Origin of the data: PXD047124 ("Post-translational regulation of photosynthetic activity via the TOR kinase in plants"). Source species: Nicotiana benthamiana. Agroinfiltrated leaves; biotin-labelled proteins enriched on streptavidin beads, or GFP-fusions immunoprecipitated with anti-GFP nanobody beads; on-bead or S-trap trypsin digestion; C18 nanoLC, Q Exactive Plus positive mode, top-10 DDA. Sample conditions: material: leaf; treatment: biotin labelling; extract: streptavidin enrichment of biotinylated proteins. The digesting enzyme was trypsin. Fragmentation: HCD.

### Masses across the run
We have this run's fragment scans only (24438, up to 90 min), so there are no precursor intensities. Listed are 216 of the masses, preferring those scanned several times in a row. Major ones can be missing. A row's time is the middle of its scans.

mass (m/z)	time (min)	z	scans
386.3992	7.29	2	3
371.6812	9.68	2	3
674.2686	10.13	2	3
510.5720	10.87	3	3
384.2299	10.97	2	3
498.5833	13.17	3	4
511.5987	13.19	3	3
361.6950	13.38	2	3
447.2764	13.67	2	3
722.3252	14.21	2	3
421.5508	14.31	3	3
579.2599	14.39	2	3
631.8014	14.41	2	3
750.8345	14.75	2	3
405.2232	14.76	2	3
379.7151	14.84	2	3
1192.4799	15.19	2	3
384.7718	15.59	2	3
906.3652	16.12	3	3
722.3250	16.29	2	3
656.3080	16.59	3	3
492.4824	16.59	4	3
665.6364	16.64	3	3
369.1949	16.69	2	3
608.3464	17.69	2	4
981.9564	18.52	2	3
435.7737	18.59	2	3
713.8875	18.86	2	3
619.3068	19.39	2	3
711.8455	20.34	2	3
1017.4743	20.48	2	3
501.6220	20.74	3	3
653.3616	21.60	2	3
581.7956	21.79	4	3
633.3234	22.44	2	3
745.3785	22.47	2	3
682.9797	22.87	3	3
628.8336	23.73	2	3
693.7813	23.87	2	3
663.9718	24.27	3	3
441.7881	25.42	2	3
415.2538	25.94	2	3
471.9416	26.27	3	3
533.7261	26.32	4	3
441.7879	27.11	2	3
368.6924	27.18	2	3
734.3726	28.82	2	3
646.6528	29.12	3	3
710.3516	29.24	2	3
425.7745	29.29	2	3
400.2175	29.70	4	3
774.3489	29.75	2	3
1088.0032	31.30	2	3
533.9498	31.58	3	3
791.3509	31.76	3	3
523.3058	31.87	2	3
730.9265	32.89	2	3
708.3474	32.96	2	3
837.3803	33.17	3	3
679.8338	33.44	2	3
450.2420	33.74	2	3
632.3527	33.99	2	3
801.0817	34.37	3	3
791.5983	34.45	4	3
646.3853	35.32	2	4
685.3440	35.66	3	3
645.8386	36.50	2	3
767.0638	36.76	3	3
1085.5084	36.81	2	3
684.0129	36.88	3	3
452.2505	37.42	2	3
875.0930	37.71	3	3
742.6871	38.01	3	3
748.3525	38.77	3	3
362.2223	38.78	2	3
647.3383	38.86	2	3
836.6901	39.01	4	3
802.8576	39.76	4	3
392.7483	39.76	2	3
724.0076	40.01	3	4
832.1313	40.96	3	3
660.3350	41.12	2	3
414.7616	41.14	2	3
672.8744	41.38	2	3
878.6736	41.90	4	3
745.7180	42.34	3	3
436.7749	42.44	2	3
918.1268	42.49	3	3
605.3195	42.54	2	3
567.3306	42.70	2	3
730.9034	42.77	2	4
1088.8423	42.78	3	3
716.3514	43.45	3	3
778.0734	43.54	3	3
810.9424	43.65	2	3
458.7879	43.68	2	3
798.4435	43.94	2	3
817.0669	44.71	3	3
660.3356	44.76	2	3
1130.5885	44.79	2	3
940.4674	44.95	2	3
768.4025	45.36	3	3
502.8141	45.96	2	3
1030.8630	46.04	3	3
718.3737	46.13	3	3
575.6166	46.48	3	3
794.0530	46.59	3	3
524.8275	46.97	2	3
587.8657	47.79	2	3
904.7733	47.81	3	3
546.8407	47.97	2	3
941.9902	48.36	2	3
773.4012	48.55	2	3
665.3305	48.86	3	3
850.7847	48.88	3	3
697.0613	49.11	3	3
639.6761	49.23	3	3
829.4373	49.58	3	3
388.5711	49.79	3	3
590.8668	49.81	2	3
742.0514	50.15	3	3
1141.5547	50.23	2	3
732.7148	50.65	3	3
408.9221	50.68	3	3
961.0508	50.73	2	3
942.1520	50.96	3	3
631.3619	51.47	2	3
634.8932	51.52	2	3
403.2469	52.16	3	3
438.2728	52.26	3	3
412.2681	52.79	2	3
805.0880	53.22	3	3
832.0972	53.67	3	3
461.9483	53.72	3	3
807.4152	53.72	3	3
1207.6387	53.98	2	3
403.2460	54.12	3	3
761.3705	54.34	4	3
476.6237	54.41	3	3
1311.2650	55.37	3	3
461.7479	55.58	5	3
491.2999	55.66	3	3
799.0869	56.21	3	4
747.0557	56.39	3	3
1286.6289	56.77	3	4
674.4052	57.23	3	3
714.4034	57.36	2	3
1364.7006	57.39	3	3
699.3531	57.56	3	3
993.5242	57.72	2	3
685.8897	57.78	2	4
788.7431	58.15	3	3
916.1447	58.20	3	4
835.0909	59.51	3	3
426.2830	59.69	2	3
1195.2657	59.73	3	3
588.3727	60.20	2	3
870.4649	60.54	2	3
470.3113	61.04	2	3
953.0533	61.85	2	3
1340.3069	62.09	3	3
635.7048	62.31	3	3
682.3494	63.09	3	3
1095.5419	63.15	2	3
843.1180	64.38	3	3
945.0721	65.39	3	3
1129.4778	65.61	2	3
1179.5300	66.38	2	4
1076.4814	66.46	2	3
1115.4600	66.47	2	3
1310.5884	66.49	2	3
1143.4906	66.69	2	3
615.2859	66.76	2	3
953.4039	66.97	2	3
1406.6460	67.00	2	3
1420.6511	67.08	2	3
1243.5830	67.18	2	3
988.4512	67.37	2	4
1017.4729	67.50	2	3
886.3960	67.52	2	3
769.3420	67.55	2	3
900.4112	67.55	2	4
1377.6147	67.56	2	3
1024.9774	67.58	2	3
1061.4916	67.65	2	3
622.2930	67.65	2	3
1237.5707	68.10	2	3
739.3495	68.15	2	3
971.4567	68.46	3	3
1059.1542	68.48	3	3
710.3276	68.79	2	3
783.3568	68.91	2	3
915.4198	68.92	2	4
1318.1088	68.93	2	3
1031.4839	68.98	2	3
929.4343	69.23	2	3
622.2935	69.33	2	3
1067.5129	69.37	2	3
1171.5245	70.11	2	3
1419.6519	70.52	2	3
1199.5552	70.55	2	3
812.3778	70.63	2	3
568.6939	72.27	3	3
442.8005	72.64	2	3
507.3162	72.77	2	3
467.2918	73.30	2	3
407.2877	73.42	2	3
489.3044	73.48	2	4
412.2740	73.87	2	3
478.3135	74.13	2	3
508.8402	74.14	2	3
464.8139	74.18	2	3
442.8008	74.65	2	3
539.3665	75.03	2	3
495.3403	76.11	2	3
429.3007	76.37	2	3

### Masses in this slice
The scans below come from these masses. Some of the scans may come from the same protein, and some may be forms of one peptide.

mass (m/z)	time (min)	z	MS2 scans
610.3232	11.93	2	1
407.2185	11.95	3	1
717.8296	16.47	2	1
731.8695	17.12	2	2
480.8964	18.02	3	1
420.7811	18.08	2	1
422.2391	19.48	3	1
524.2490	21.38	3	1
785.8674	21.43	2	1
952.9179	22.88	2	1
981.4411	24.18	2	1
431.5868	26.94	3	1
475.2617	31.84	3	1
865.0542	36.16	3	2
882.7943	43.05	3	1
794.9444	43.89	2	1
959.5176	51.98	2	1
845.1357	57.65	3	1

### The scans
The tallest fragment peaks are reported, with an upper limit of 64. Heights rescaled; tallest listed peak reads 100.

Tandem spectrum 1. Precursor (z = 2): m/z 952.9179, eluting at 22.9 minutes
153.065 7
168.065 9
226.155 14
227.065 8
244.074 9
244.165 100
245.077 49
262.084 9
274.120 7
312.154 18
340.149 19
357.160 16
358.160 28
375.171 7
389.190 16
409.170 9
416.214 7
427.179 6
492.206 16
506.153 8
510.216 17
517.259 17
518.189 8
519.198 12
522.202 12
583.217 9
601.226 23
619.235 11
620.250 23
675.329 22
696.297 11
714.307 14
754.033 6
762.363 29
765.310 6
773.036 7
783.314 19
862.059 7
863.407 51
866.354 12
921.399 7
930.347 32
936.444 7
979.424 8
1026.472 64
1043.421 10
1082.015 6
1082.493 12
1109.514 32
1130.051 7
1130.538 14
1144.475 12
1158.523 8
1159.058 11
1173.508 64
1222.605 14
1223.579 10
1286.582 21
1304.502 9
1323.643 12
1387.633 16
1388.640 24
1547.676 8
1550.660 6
Matched peaks: 244.165 y2 +PK, 416.214 y4 +GD, 517.259 y5 +T, 675.329 y7 +GT, 762.363 y8 +S, 863.407 y9 +T, 1026.472 y10 +Y, 1173.508 y11 +M(+15.99), 1286.582 y12 +I, 1387.633 y13 +T, 1547.676 y14 +C(+57.02), 245.077 b2 +ED, 358.160 b3 +I, 518.189 b4 +C(+57.02), 619.235 b5 +T, 226.155 y2-H2O, 1109.514 y11-CH4SO, 1323.643 y13-CH4SO, 227.065 b2-H2O, 340.149 b3-H2O, 601.226 b5-H2O, 714.307 b6-H2O, 244.074 int. C(+57.02)T-H2O, 262.084 int. C(+57.02)T, 274.120 int. IC(+57.02), 357.160 int. IC(+57.02)T-H2O, 375.171 int. IC(+57.02)T, 409.170 int. YTSG, 522.202 int. C(+57.02)TIM(+15.99), 1388.640 y13 13C
Proposed peptide: EDIC(+57.02)TIM(+15.99)YTSGTTGDPK (99%)
From: Long-chain-fatty-acid--CoA ligase (LOC104229500, A0A1U7WKG5, Nicotiana sylvestris)

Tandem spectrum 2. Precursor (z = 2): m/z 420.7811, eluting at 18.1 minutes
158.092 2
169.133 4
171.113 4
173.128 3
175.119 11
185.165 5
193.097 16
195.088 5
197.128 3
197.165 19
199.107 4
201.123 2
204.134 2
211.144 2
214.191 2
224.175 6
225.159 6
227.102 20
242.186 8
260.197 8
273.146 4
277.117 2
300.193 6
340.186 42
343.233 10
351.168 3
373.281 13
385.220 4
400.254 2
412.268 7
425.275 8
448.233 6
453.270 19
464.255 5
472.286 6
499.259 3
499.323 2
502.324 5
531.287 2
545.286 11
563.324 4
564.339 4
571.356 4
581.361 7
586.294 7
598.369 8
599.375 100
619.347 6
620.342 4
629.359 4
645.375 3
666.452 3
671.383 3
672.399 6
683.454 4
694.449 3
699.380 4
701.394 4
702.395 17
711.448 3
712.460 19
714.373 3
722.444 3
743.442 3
Matched peaks: 260.197 y2 +LK, 373.281 y3 +L, 502.324 y4 +E, 599.375 y5 +P, 300.193 y5^2, 712.460 y6 +L, 242.186 b2 +KL, 581.361 b5 +PEL, 694.449 b6 +L, 224.175 b2-H2O, 225.159 b2-NH3, 564.339 b5-NH3, 214.191 a2, 666.452 a6, 412.268 precursor-NH3^2, 340.186 int. LPE, 453.270 int. LPEL
Proposed peptide: KLPELLK (95%); or KIPELIK (5%)
These differ only by I and L, which have the same mass.
From: Long-chain-fatty-acid--CoA ligase (LOC104229500, A0A1U7WKG5, Nicotiana sylvestris)

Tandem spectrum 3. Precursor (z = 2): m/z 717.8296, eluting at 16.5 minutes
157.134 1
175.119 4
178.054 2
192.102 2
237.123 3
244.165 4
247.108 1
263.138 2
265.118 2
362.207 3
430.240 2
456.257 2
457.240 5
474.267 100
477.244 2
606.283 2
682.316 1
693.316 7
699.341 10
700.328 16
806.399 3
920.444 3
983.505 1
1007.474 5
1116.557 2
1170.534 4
Matched peaks: 175.119 y1 +R, 477.244 y4 +SSQ, 606.283 y5 +E, 693.316 y6 +S, 806.399 y7 +L, 920.444 y8 +N, 1007.474 y9 +S, 1170.534 y10 +Y, 265.118 b2 +YT, 247.108 b2-H2O, 237.123 a2
Proposed peptide: YTYSNLSESSQR (99%)
From: Sodium/hydrogen exchanger (LOC104237115, A0A1U7XF60, Nicotiana sylvestris)

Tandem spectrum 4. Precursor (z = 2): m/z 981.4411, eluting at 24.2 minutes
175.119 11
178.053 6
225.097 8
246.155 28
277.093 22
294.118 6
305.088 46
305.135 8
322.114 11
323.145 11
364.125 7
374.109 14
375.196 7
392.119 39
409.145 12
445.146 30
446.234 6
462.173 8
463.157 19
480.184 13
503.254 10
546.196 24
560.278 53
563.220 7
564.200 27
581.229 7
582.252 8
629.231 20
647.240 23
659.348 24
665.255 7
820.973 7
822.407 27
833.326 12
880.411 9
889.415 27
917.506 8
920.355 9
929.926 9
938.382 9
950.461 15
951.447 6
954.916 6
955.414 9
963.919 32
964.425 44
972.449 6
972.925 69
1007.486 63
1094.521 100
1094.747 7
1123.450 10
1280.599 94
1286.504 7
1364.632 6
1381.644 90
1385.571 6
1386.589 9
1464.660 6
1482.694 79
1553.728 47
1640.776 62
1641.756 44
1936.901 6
Matched peaks: -
Proposed peptide: unassigned
Several fragments fit a peptide of similar m/z: NAHSATTWSGQYVGGAEAR (2+), giving 175.119 y1, 246.155 y2, 323.145 b3, 375.196 y3, 446.234 y4, 503.254 y5, 560.278 y6, 659.348 y7, 822.407 y8, 1007.486 y10, 1094.521 y11, 1280.599 y12, 1381.644 y13, 1482.694 y14, 1553.728 y15, 1640.776 y16

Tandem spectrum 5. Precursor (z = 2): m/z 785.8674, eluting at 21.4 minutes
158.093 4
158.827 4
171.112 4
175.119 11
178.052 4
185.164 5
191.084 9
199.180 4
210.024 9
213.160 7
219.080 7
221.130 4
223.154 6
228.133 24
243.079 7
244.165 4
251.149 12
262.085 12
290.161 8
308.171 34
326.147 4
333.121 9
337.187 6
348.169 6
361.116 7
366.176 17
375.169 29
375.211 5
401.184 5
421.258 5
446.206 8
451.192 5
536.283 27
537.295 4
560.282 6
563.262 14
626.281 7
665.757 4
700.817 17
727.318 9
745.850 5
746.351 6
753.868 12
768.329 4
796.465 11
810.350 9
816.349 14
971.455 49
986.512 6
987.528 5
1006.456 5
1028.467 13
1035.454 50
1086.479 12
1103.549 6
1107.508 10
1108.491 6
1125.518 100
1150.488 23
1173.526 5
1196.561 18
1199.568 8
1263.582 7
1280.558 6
Matched peaks: 175.119 y1 +R, 451.192 y3 +M(+15.99)E, 810.350 y6 +PFD, 1035.454 y8 +PQ, 1150.488 y9 +D, 1263.582 y10 +L, 700.817 y11^2 +H, 171.112 b2 +AV, 308.171 b3 +H, 421.258 b4 +L, 536.283 b5 +D, 158.093 y1-NH3, 746.351 y6-CH4SO, 971.455 y8-CH4SO, 1086.479 y9-CH4SO, 1199.568 y10-CH4SO, 290.161 b3-H2O, 753.868 precursor-CH4SO^2, 366.176 int. HLD
Proposed peptide: AVHLDPQPFDM(+15.99)ER (99%)
From: Long-chain-fatty-acid--CoA ligase (LOC104229500, A0A1U7WKG5, Nicotiana sylvestris)

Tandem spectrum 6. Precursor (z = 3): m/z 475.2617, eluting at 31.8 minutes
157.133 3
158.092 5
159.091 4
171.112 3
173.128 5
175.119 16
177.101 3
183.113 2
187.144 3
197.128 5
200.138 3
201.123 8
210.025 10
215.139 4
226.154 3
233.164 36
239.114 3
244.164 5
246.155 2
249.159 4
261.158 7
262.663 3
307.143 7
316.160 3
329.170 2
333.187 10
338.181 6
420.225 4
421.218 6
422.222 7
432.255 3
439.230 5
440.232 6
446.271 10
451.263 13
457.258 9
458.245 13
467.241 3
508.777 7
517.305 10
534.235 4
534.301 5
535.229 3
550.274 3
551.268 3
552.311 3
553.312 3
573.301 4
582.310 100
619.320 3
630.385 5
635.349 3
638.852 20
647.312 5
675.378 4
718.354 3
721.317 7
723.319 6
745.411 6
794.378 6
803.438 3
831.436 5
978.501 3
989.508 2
Matched peaks: 175.119 y1 +R, 246.155 y2 +A, 333.187 y3 +S, 446.271 y4 +I, 517.305 y5 +A, 630.385 y6 +I, 745.411 y7 +D, 451.263 y8^2 +R, 508.777 y9^2 +D, 582.310 y10^2 +F, 638.852 y11^2 +I, 261.158 b2 +FI, 794.378 b6, 978.501 b8 +IA, 158.092 y1-NH3, 316.160 y3-NH3, 573.301 y10-H2O^2, 233.164 a2
Proposed peptide: FIFDRDIAISAR (99%)
From: mitochondrial processing peptidase (LOC107814290, A0A1S4C1Z5, Nicotiana tabacum)
Likely also present: SLHTLFGDELC(+57.02)K (3+), giving 201.123 b2, 307.143 y2, 338.181 b3, 420.225 y3, 439.230 b4, 552.311 b5, 721.317 y6

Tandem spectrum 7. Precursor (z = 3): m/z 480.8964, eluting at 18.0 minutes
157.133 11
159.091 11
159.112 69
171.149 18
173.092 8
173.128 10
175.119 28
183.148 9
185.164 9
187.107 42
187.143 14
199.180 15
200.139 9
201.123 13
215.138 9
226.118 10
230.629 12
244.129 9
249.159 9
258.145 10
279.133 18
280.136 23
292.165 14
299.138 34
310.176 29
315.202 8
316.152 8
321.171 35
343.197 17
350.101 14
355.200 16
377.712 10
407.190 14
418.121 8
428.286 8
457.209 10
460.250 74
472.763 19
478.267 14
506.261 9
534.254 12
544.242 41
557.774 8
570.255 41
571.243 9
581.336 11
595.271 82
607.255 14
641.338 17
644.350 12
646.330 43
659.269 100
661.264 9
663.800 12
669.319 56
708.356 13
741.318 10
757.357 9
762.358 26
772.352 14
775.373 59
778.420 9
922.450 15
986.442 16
Matched peaks: 310.176 y2 +YK, 457.209 y3 +M(+15.99), 544.242 y4 +S, 659.269 y5 +D, 772.352 y6 +I, 986.442 y8 +DV, 557.774 y9^2 +K, 570.255 b4, 669.319 b5 +V, 292.165 y2-H2O, 595.271 y5-CH4SO, 708.356 y6-CH4SO, 922.450 y8-CH4SO, 299.138 a2, 316.152 int. IDS, 343.197 int. KDV, 350.101 int. DSM(+15.99), 407.190 int. YKD, 506.261 int. YKDV
Proposed peptide: YYKDVIDSM(+15.99)YK (99%)
From: Long-chain-fatty-acid--CoA ligase (LOC104229500, A0A1U7WKG5, Nicotiana sylvestris)

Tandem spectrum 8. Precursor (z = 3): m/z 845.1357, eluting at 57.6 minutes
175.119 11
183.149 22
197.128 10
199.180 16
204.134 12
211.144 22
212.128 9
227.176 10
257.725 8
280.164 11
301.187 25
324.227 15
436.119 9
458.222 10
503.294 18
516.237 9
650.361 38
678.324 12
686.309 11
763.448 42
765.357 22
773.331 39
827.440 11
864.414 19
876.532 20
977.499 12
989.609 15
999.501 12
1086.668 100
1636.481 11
Matched peaks: 175.119 y1 +R, 503.294 y4 +QVT, 650.361 y5 +F, 763.448 y6 +I, 876.532 y7 +I, 989.609 y8 +L, 1086.668 y9 +P, 227.176 b2 +LI, 324.227 b3 +P, 827.440 b8, 999.501 b10 +GD, 199.180 a2, 183.149 int. IP-CO, 211.144 int. IP
Proposed peptide: LIPTVDTSGDISTFPLIIFQVTR (99%)
From: Shikimate O-hydroxycinnamoyltransferase-like (LOC104246474, A0A1U7Y8Z3, Nicotiana sylvestris)

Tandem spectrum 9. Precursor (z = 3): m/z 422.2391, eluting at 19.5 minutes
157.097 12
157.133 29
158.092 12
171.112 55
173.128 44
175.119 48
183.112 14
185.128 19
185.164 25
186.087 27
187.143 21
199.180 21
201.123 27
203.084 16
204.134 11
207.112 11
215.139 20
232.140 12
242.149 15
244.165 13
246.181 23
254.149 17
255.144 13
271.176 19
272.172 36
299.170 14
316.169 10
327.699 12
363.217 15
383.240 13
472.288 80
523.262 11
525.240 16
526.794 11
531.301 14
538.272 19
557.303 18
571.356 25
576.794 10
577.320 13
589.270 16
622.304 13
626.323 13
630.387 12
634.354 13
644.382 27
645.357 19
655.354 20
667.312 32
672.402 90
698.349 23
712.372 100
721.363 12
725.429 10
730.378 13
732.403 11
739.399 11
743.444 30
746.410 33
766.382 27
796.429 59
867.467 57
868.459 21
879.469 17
Matched peaks: 246.181 y2 +VK, 383.240 y3 +H, 626.323 y5 +QD, 796.429 y7 +GL, 867.467 y8 +A, 157.097 b2 +VG
Proposed peptide: VGGALAGLQDHVK (90%)
From: Katanin p60 ATPase-containing subunit A1 (LOC104219875, A0A1U7VLT1, Nicotiana sylvestris)

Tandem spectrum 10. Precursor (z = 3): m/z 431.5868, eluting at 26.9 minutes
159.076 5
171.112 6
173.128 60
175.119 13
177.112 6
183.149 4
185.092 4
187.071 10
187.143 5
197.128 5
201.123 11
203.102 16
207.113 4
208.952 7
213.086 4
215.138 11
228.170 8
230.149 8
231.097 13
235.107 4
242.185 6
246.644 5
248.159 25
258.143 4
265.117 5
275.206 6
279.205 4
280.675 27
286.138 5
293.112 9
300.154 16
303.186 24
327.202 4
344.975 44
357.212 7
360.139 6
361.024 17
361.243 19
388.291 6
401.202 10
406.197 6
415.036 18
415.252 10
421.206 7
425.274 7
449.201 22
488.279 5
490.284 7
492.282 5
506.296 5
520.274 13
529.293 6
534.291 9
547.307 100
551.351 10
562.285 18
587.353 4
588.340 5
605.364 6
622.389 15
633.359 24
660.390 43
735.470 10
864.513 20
Matched peaks: 248.159 y2 +TK, 361.243 y3 +L, 490.284 y4 +E, 547.307 y5 +G, 660.390 y6 +L, 228.170 b2 +VK, 357.212 b3 +E, 520.274 b4 +Y, 633.359 b5 +I, 230.149 y2-H2O, 529.293 y5-H2O, 588.340 y10-H2O^2, 492.282 a4, 605.364 a5, 300.154 int. LGE, 401.202 int. GELT, 406.197 int. EYI, 421.206 int. KEY, 534.291 int. KEYI
Proposed peptide: VKEYILGELTK (99%)
From: Long-chain-fatty-acid--CoA ligase (LOC104229500, A0A1U7WKG5, Nicotiana sylvestris)

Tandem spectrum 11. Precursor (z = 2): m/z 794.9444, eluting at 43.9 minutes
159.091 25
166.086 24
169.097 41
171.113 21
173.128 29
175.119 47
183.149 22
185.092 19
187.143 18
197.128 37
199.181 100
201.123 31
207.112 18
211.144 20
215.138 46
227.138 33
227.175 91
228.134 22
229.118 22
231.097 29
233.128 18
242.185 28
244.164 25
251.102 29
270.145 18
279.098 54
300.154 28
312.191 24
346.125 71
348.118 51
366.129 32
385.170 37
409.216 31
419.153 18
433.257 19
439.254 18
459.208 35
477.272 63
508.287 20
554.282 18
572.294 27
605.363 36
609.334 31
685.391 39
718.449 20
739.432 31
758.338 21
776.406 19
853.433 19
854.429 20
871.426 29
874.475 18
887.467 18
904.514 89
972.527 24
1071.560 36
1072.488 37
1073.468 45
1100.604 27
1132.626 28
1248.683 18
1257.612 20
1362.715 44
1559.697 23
Matched peaks: 166.086 y1 +F, 477.272 y4 +PTI, 605.363 y5 +K, 718.449 y6 +L, 904.514 y8 +GE, 1132.626 y10 +DI, 1362.715 y12 +TE, 227.175 b2 +LL, 572.294 b5 +TED, 439.254 b4-H2O, 554.282 b5-H2O, 853.433 b8-H2O, 199.181 a2, 300.154 int. IGE, 312.191 int. PTI, 346.125 int. TED, 459.208 int. LTED, 854.429 b8-H2O 13C
Proposed peptide: LLTEDIGELKPTIF (99%)
From: Long-chain-fatty-acid--CoA ligase (LOC104229500, A0A1U7WKG5, Nicotiana sylvestris)

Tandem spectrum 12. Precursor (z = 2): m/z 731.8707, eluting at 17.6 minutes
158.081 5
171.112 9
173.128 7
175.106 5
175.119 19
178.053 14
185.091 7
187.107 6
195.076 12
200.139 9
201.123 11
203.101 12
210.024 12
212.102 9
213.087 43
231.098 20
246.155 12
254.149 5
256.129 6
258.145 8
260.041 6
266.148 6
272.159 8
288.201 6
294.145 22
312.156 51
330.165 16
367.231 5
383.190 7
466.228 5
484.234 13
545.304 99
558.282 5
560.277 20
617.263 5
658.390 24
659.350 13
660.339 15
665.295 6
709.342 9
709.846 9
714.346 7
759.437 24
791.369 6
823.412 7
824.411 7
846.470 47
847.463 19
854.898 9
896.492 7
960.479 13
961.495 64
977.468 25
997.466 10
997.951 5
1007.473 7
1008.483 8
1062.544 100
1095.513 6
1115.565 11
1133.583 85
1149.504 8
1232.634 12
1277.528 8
Matched peaks: 175.119 y1 +R, 246.155 y2 +A, 545.304 y5 +PTT, 658.390 y6 +L, 759.437 y7 +T, 846.470 y8 +S, 961.495 y9 +D, 1062.544 y10 +T, 1133.583 y11 +A, 231.098 b2 +ET, 330.165 b3 +V, 1115.565 y11-H2O, 213.087 b2-H2O, 312.156 b3-H2O, 383.190 b4-H2O, 203.101 a2, 171.112 int. VA, 173.128 int. TV-CO, 201.123 int. TV, 254.149 int. TVA-H2O, 272.159 int. TVA
Proposed peptide: ETVATDSTLPTTAR (99%)
From: Clustered mitochondria protein isoform X1 (LOC104238675, A0A1U7XKJ6, Nicotiana sylvestris)

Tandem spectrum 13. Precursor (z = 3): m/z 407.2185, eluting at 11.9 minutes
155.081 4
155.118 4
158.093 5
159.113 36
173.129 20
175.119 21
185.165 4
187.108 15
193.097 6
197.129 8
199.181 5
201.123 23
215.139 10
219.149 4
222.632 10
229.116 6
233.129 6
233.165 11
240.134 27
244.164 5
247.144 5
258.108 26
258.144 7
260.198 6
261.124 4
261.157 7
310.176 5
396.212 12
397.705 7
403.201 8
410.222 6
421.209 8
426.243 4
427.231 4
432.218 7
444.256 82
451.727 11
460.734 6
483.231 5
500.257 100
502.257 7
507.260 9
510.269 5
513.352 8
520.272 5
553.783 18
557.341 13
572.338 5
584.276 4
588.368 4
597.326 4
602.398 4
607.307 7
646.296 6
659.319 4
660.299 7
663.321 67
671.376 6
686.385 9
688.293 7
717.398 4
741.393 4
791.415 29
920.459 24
Matched peaks: 175.119 y1 +R, 403.201 y3 +NN, 500.257 y4 +P, 663.321 y5 +Y, 791.415 y6 +K, 396.212 y6^2, 920.459 y7 +E, 460.734 y7^2, 510.269 y8^2 +V, 553.783 y9^2 +S, 201.123 b2 +LS, 158.093 y1-NH3, 483.231 y4-NH3, 646.296 y5-NH3, 451.727 y7-H2O^2, 173.129 a2, 159.113 int. SV-CO, 187.108 int. SV, 229.116 int. VE, 233.129 int. YP-CO, 240.134 int. EK-H2O, 258.144 int. EK, 261.124 int. YP, 421.209 int. EKY, 520.272 int. VEKY
Proposed peptide: LSVEKYPNNR (99%)
From: a variant or close relative of Long-chain-fatty-acid--CoA ligase (LOC104229500, A0A1U7WKG5, Nicotiana sylvestris)

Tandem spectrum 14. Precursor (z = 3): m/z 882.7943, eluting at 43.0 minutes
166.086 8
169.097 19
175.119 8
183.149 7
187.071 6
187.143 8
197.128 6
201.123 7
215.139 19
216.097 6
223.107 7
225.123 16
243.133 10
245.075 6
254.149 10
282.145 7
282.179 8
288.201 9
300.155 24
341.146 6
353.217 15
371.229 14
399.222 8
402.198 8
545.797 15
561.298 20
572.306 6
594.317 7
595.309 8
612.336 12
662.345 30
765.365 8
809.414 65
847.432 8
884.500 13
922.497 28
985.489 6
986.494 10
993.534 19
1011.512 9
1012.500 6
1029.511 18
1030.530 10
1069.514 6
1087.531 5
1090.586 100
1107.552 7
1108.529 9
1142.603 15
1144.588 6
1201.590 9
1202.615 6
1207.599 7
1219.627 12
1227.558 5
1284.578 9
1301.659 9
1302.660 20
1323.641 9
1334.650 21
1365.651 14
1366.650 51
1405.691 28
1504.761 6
Matched peaks: 175.119 y1 +R, 288.201 y2 +I, 561.298 y5 +GSE, 662.345 y6 +T, 809.414 y7 +F, 922.497 y8 +I, 993.534 y9 +A, 1090.586 y10 +P, 545.797 y10^2, 1219.627 y11 +E, 1334.650 y12 +D, 1405.691 y13 +A, 1504.761 y14 +V, 201.123 b2 +LS, 402.198 b4 +SN, 612.336 b6 +PI, 1029.511 b10, 1142.603 b11 +L, 594.317 b6-H2O, 595.309 b6-NH3, 1011.512 b10-H2O, 1012.500 b10-NH3, 169.097 int. PA, 187.071 int. AD, 187.143 int. IT-CO, 197.128 int. IT-H2O, 215.139 int. IT, 216.097 int. SQ, 225.123 int. EI-H2O, 243.133 int. EI, 245.075 int. DE, 282.179 int. PAI, 399.222 int. LVAD
Proposed peptide: LSSNPITTSQLVADEPAIFTGSEIR (99%)
From: mitochondrial processing peptidase (LOC107814290, A0A1S4C1Z5, Nicotiana tabacum)

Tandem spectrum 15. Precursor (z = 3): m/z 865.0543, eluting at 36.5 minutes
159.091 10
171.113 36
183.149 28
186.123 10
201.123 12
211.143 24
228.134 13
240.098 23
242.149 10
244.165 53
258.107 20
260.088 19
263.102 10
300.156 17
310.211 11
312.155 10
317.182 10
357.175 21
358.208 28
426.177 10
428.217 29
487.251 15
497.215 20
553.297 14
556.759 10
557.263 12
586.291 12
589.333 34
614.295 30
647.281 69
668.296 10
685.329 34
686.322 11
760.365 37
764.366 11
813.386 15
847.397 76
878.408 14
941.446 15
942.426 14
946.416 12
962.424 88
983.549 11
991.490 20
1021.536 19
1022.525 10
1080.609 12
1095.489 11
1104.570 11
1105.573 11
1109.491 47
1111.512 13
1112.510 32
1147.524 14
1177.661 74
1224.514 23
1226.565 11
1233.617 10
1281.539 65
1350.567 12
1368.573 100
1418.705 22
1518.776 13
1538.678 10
Matched peaks: -
Proposed peptide: no peptide assigned

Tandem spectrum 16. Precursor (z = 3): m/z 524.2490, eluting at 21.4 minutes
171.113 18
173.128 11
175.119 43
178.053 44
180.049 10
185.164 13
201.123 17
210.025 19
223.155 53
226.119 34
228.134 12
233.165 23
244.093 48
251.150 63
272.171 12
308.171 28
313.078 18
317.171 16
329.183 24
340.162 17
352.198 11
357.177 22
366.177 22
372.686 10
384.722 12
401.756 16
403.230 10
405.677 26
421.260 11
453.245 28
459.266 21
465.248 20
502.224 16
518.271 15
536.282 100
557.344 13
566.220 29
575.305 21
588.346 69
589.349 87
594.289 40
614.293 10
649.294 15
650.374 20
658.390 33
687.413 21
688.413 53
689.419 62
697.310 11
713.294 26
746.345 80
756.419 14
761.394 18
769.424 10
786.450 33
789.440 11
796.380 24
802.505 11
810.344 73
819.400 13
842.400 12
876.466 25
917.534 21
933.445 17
The same neutral mass as scan 5, at another charge and at about the same time. Shared peaks include that scan's b2, b3, b4, b5, y1 and y6.
Matched peaks: 175.119 y1 +R, 566.220 y4 +DM(+15.99)E, 713.294 y5 +F, 810.344 y6 +P, 405.677 y6^2, 171.113 b2 +AV, 308.171 b3 +H, 421.260 b4 +L, 536.282 b5 +D, 317.171 b6^2 +P, 761.394 b7 +Q, 502.224 y4-CH4SO, 649.294 y5-CH4SO, 746.345 y6-CH4SO, 518.271 b5-H2O, 372.686 b7-NH3^2, 366.177 int. HLD, 465.248 int. VHLD
Proposed peptide: AVHLDPQPFDM(+15.99)ER (99%)
From: Long-chain-fatty-acid--CoA ligase (LOC104229500, A0A1U7WKG5, Nicotiana sylvestris)

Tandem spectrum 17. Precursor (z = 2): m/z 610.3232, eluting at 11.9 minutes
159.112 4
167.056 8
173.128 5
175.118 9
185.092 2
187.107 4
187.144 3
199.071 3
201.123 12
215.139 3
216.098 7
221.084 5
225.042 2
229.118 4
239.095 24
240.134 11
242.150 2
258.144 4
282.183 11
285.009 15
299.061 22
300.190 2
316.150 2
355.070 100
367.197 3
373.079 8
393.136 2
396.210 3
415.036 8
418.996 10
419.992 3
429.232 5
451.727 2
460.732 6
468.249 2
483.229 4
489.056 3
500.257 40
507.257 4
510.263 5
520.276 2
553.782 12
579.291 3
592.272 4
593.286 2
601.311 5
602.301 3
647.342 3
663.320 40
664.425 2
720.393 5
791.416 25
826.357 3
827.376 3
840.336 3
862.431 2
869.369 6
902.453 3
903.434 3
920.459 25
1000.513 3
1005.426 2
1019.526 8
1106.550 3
Same neutral mass as scan 13, in a different charge state and at about the same time. Shared peaks include that scan's y4, y5, y6, y6^2, y7, y7^2, y8^2 and y9^2.
Matched peaks: 175.118 y1 +R, 500.257 y4 +PNN, 663.320 y5 +Y, 791.416 y6 +K, 396.210 y6^2, 920.459 y7 +E, 460.732 y7^2, 1019.526 y8 +V, 510.263 y8^2, 1106.550 y9 +S, 553.782 y9^2, 201.123 b2 +LS, 300.190 b3 +V, 429.232 b4 +E, 720.393 b6 +KY, 483.229 y4-NH3, 902.453 y7-H2O, 903.434 y7-NH3, 451.727 y7-H2O^2, 282.183 b3-H2O, 173.128 a2, 601.311 precursor-H2O^2, 159.112 int. SV-CO, 187.107 int. SV, 229.118 int. VE, 240.134 int. EK-H2O, 258.144 int. EK, 316.150 int. SVE, 520.276 int. VEKY
Proposed peptide: LSVEKYPNNR (99%)
From: a variant or close relative of Long-chain-fatty-acid--CoA ligase (LOC104229500, A0A1U7WKG5, Nicotiana sylvestris)

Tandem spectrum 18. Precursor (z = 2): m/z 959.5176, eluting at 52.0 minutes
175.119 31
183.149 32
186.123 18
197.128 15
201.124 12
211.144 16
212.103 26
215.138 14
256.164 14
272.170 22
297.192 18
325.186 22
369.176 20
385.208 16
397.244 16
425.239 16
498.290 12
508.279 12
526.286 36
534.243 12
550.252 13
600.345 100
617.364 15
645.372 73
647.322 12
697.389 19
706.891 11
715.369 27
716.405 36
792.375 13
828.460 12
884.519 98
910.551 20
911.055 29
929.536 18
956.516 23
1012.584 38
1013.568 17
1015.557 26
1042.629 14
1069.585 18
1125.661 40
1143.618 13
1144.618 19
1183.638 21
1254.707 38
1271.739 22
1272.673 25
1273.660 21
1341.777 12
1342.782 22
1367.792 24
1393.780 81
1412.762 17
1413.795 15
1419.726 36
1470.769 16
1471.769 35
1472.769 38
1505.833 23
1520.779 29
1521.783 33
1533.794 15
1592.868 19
Matched peaks: 175.119 y1 +R, 884.519 y8, 1012.584 y9 +Q, 1125.661 y10 +L, 1254.707 y11 +E, 1367.792 y12 +L, 550.252 b5, 792.375 b7 +LE, 369.176 b4-H2O
Proposed peptide: SALDYLELQPDLSALIR picked at isotope +1 (90%)
From: Shikimate O-hydroxycinnamoyltransferase-like (LOC104246474, A0A1U7Y8Z3, Nicotiana sylvestris)

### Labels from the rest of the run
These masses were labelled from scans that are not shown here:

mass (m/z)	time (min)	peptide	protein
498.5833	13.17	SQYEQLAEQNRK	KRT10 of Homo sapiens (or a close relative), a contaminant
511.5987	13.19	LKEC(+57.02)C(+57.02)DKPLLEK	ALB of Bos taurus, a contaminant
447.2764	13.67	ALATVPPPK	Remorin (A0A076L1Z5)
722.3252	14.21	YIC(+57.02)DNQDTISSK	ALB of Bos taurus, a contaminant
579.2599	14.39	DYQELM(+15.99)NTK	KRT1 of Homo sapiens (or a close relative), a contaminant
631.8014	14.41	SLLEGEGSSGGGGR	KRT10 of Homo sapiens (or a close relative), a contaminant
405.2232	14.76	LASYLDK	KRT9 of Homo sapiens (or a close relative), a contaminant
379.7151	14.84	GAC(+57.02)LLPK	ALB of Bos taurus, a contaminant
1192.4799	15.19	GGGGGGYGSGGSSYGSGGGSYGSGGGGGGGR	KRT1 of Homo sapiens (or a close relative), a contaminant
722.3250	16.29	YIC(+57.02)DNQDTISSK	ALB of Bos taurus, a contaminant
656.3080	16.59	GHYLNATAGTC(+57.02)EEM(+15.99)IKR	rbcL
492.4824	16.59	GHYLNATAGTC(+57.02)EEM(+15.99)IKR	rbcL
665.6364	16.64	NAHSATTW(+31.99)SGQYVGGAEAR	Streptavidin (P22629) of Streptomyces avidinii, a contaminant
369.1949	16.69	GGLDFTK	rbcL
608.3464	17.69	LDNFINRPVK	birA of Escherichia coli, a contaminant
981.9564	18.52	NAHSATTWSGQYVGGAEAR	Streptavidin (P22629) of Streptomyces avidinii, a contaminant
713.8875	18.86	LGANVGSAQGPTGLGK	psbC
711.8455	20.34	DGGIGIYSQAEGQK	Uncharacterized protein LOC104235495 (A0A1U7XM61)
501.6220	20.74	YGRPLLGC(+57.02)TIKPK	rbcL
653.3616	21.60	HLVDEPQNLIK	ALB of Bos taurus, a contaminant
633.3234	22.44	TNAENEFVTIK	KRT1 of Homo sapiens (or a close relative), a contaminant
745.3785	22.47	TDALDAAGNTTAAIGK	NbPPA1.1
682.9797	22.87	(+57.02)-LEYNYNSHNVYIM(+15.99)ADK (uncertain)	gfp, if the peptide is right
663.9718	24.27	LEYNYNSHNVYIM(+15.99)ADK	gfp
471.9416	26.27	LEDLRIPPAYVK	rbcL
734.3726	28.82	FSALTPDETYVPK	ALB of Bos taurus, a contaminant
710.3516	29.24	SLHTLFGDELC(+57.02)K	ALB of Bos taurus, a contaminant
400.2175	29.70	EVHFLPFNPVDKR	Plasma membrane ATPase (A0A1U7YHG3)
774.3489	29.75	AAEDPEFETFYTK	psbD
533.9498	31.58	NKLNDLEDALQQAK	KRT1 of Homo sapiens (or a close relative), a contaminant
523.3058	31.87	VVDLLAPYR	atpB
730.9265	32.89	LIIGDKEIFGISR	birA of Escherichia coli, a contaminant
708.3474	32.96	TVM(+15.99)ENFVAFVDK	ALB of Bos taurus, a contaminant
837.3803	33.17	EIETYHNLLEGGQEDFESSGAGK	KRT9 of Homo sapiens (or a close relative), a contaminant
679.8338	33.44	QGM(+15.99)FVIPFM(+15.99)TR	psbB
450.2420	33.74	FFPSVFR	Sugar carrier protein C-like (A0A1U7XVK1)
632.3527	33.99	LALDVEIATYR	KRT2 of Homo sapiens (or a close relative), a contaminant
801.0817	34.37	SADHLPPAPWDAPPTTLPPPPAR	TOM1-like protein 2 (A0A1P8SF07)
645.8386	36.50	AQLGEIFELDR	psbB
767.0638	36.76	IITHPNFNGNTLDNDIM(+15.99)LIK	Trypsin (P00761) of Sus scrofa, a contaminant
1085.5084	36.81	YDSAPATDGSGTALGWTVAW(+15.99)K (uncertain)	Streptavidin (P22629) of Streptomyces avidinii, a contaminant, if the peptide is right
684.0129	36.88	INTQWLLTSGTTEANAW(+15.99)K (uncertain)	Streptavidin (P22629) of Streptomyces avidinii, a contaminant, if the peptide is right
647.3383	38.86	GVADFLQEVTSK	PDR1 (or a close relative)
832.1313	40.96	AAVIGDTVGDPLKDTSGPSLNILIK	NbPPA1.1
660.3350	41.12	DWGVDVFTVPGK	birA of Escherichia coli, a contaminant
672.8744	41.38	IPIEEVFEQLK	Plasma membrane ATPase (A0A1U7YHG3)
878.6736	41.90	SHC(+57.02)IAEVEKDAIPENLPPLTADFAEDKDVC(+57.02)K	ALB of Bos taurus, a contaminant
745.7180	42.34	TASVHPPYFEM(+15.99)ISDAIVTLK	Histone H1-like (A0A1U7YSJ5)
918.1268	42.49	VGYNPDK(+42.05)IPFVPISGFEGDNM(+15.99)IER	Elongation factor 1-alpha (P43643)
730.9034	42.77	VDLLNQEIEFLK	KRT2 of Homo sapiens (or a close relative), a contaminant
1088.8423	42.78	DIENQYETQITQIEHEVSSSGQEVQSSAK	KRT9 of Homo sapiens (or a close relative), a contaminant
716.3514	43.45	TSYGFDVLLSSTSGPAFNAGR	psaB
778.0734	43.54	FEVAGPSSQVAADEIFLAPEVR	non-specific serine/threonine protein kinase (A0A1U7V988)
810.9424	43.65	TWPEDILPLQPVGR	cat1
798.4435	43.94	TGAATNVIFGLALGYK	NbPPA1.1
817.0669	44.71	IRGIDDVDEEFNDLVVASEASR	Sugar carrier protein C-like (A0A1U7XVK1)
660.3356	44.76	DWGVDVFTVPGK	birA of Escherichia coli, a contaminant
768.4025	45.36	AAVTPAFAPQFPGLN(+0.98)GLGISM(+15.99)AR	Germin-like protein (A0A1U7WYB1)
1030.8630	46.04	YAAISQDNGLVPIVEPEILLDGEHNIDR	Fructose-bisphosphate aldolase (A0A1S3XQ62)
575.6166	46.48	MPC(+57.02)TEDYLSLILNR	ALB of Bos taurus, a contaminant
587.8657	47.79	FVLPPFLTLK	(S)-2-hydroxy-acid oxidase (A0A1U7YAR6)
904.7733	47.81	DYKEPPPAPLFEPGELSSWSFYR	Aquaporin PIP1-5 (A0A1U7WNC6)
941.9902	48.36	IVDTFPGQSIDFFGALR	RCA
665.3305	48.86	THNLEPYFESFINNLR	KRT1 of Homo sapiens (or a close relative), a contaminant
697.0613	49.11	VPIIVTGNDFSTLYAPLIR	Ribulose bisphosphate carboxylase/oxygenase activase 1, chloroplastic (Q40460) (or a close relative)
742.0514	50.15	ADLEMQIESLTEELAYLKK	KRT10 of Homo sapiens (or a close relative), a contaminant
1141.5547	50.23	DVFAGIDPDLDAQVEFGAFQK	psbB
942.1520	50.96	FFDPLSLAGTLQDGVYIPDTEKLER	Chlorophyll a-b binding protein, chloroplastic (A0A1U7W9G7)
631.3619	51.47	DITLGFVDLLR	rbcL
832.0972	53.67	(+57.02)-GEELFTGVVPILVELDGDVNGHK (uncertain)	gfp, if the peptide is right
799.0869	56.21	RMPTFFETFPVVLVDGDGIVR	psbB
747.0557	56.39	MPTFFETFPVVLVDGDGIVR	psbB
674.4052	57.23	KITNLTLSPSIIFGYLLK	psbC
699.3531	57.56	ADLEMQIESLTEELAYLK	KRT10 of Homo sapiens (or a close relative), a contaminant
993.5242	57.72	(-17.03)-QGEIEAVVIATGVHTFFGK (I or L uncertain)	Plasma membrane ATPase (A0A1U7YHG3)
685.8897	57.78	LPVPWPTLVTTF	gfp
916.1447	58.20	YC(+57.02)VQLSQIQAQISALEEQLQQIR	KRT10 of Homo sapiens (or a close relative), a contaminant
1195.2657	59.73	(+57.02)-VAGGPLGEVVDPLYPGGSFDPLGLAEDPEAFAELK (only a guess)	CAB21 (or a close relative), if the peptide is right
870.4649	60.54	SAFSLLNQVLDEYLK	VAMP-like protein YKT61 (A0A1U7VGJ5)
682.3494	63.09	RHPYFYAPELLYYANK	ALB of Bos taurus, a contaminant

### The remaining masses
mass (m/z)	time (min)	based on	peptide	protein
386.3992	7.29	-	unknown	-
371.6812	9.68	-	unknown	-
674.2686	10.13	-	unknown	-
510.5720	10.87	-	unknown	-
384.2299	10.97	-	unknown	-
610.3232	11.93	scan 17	LSVEKYPNNR	a variant or close relative of Long-chain-fatty-acid--CoA ligase (A0A1U7WKG5)
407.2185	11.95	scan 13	LSVEKYPNNR	a variant or close relative of Long-chain-fatty-acid--CoA ligase (A0A1U7WKG5)
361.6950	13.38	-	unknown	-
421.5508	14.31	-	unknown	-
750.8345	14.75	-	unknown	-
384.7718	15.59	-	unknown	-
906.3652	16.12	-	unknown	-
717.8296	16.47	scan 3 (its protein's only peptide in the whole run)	YTYSNLSESSQR	Sodium/hydrogen exchanger (A0A1U7XF60) (rests on one peptide)
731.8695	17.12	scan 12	ETVATDSTLPTTAR	Clustered mitochondria protein isoform X1 (A0A1U7XKJ6)
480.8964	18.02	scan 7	YYKDVIDSM(+15.99)YK	Long-chain-fatty-acid--CoA ligase (A0A1U7WKG5)
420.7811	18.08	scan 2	KLPELLK	Long-chain-fatty-acid--CoA ligase (A0A1U7WKG5)
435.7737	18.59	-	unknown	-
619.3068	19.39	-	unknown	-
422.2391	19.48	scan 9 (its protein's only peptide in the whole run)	VGGALAGLQDHVK	Katanin p60 ATPase-containing subunit A1 (A0A1U7VLT1) (rests on one peptide)
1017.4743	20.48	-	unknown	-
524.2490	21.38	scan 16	AVHLDPQPFDM(+15.99)ER	Long-chain-fatty-acid--CoA ligase (A0A1U7WKG5)
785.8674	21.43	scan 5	AVHLDPQPFDM(+15.99)ER	Long-chain-fatty-acid--CoA ligase (A0A1U7WKG5)
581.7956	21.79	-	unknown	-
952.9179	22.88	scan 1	EDIC(+57.02)TIM(+15.99)YTSGTTGDPK	Long-chain-fatty-acid--CoA ligase (A0A1U7WKG5)
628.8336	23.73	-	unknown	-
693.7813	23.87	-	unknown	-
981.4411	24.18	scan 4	unknown	-
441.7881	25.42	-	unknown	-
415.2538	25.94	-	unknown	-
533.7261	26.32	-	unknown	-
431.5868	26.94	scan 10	VKEYILGELTK	Long-chain-fatty-acid--CoA ligase (A0A1U7WKG5)
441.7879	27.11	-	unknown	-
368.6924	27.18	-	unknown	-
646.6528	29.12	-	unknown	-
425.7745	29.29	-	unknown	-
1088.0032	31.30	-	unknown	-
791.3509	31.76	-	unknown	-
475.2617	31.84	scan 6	FIFDRDIAISAR	mitochondrial processing peptidase (A0A1S4C1Z5)
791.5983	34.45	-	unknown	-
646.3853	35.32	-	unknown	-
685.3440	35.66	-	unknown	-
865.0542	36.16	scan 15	unknown	-
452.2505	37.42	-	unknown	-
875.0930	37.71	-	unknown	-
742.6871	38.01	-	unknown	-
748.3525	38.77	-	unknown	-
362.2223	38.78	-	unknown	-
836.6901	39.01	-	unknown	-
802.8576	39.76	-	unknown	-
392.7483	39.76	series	probably an ethoxylated polymer, in a series with steps of C2H4O	-
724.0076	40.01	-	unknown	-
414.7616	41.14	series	probably an ethoxylated polymer, in a series with steps of C2H4O	-
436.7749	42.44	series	probably an ethoxylated polymer, in a series with steps of C2H4O	-
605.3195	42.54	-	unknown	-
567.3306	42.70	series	probably an ethoxylated polymer, in a series with steps of C2H4O	-
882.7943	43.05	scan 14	LSSNPITTSQLVADEPAIFTGSEIR	mitochondrial processing peptidase (A0A1S4C1Z5)
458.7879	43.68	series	probably an ethoxylated polymer, in a series with steps of C2H4O	-
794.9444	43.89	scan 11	LLTEDIGELKPTIF	Long-chain-fatty-acid--CoA ligase (A0A1U7WKG5)
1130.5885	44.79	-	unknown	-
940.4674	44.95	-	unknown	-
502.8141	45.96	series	probably an ethoxylated polymer, in a series with steps of C2H4O	-
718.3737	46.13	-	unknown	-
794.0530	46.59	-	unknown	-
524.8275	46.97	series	probably an ethoxylated polymer, in a series with steps of C2H4O	-
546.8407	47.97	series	probably an ethoxylated polymer, in a series with steps of C2H4O	-
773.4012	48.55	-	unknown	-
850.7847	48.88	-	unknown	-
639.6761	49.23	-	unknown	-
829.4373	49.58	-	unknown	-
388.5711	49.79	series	probably an ethoxylated polymer, in a series with steps of C2H4O	-
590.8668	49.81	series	probably an ethoxylated polymer, in a series with steps of C2H4O	-
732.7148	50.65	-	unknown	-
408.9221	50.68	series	probably an ethoxylated polymer, in a series with steps of C2H4O	-
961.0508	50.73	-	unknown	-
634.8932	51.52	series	probably an ethoxylated polymer, in a series with steps of C2H4O	-
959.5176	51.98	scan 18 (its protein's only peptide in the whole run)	SALDYLELQPDLSALIR picked at isotope +1	Shikimate O-hydroxycinnamoyltransferase-like (A0A1U7Y8Z3) (rests on one peptide)
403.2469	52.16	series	probably an ethoxylated polymer, in a series with steps of C2H4O	-
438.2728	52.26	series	probably an ethoxylated polymer, in a series with steps of C2H4O	-
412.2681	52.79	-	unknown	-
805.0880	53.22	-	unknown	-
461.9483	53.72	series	probably an ethoxylated polymer, in a series with steps of C2H4O	-
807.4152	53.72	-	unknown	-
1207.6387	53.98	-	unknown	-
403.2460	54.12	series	probably an ethoxylated polymer, in a series with steps of C2H4O	-
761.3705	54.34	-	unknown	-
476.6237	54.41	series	probably an ethoxylated polymer, in a series with steps of C2H4O	-
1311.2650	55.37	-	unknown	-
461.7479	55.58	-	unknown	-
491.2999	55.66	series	probably an ethoxylated polymer, in a series with steps of C2H4O	-
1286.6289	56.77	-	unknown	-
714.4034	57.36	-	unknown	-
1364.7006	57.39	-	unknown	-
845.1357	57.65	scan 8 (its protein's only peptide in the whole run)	LIPTVDTSGDISTFPLIIFQVTR	Shikimate O-hydroxycinnamoyltransferase-like (A0A1U7Y8Z3) (rests on one peptide)
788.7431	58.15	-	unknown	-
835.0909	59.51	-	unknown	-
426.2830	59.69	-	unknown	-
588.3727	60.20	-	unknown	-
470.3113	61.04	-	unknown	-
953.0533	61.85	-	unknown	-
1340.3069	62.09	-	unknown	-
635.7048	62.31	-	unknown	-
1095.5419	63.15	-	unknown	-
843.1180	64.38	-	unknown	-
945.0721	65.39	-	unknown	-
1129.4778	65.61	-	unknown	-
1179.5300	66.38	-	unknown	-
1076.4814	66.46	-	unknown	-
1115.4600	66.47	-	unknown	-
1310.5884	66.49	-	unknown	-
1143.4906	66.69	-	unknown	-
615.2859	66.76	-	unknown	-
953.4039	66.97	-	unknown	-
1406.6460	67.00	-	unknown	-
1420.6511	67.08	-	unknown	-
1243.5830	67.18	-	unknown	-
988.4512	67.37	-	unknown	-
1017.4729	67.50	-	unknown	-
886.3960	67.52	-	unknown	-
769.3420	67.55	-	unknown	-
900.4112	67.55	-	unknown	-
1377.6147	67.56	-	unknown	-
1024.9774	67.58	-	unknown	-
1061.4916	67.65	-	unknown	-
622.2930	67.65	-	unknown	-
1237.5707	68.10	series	probably an ethoxylated polymer, in a series with steps of C2H4O	-
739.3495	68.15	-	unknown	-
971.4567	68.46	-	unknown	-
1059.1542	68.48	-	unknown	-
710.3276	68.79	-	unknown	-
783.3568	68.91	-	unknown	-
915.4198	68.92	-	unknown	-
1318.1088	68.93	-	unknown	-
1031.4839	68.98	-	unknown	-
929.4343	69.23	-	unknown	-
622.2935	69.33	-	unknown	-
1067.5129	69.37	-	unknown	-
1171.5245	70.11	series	probably an ethoxylated polymer, in a series with steps of C2H4O	-
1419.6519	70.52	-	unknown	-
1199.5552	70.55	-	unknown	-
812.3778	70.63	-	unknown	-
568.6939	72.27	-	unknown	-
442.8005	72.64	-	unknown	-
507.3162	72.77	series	probably an ethoxylated polymer, in a series with steps of C2H4O	-
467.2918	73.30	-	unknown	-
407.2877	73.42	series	probably an ethoxylated polymer, in a series with steps of C2H4O	-
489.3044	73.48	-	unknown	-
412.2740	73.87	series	probably an ethoxylated polymer, in a series with steps of C2H4O	-
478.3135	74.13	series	probably an ethoxylated polymer, in a series with steps of C2H4O	-
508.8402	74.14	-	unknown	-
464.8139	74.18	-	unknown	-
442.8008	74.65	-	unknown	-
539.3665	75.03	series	probably an ethoxylated polymer, in a series with steps of C2H4O	-
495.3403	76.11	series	probably an ethoxylated polymer, in a series with steps of C2H4O	-
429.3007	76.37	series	probably an ethoxylated polymer, in a series with steps of C2H4O	-

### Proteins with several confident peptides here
- Scans 1, 2, 5, 7, 10, 11, 13, 16 and 17: 7 peptides of Long-chain-fatty-acid--CoA ligase (LOC104229500, A0A1U7WKG5, Nicotiana sylvestris) or of its close relatives.
- Scans 6 and 14: 2 peptides of mitochondrial processing peptidase (LOC107814290, A0A1S4C1Z5, Nicotiana tabacum). These scans cover residues 303-327 and 499-510 of its 531 residues.
- Scans 8 and 18: 2 peptides of Shikimate O-hydroxycinnamoyltransferase-like (LOC104246474, A0A1U7Y8Z3, Nicotiana sylvestris). These scans cover residues 123-145 and 342-358 of its 436 residues.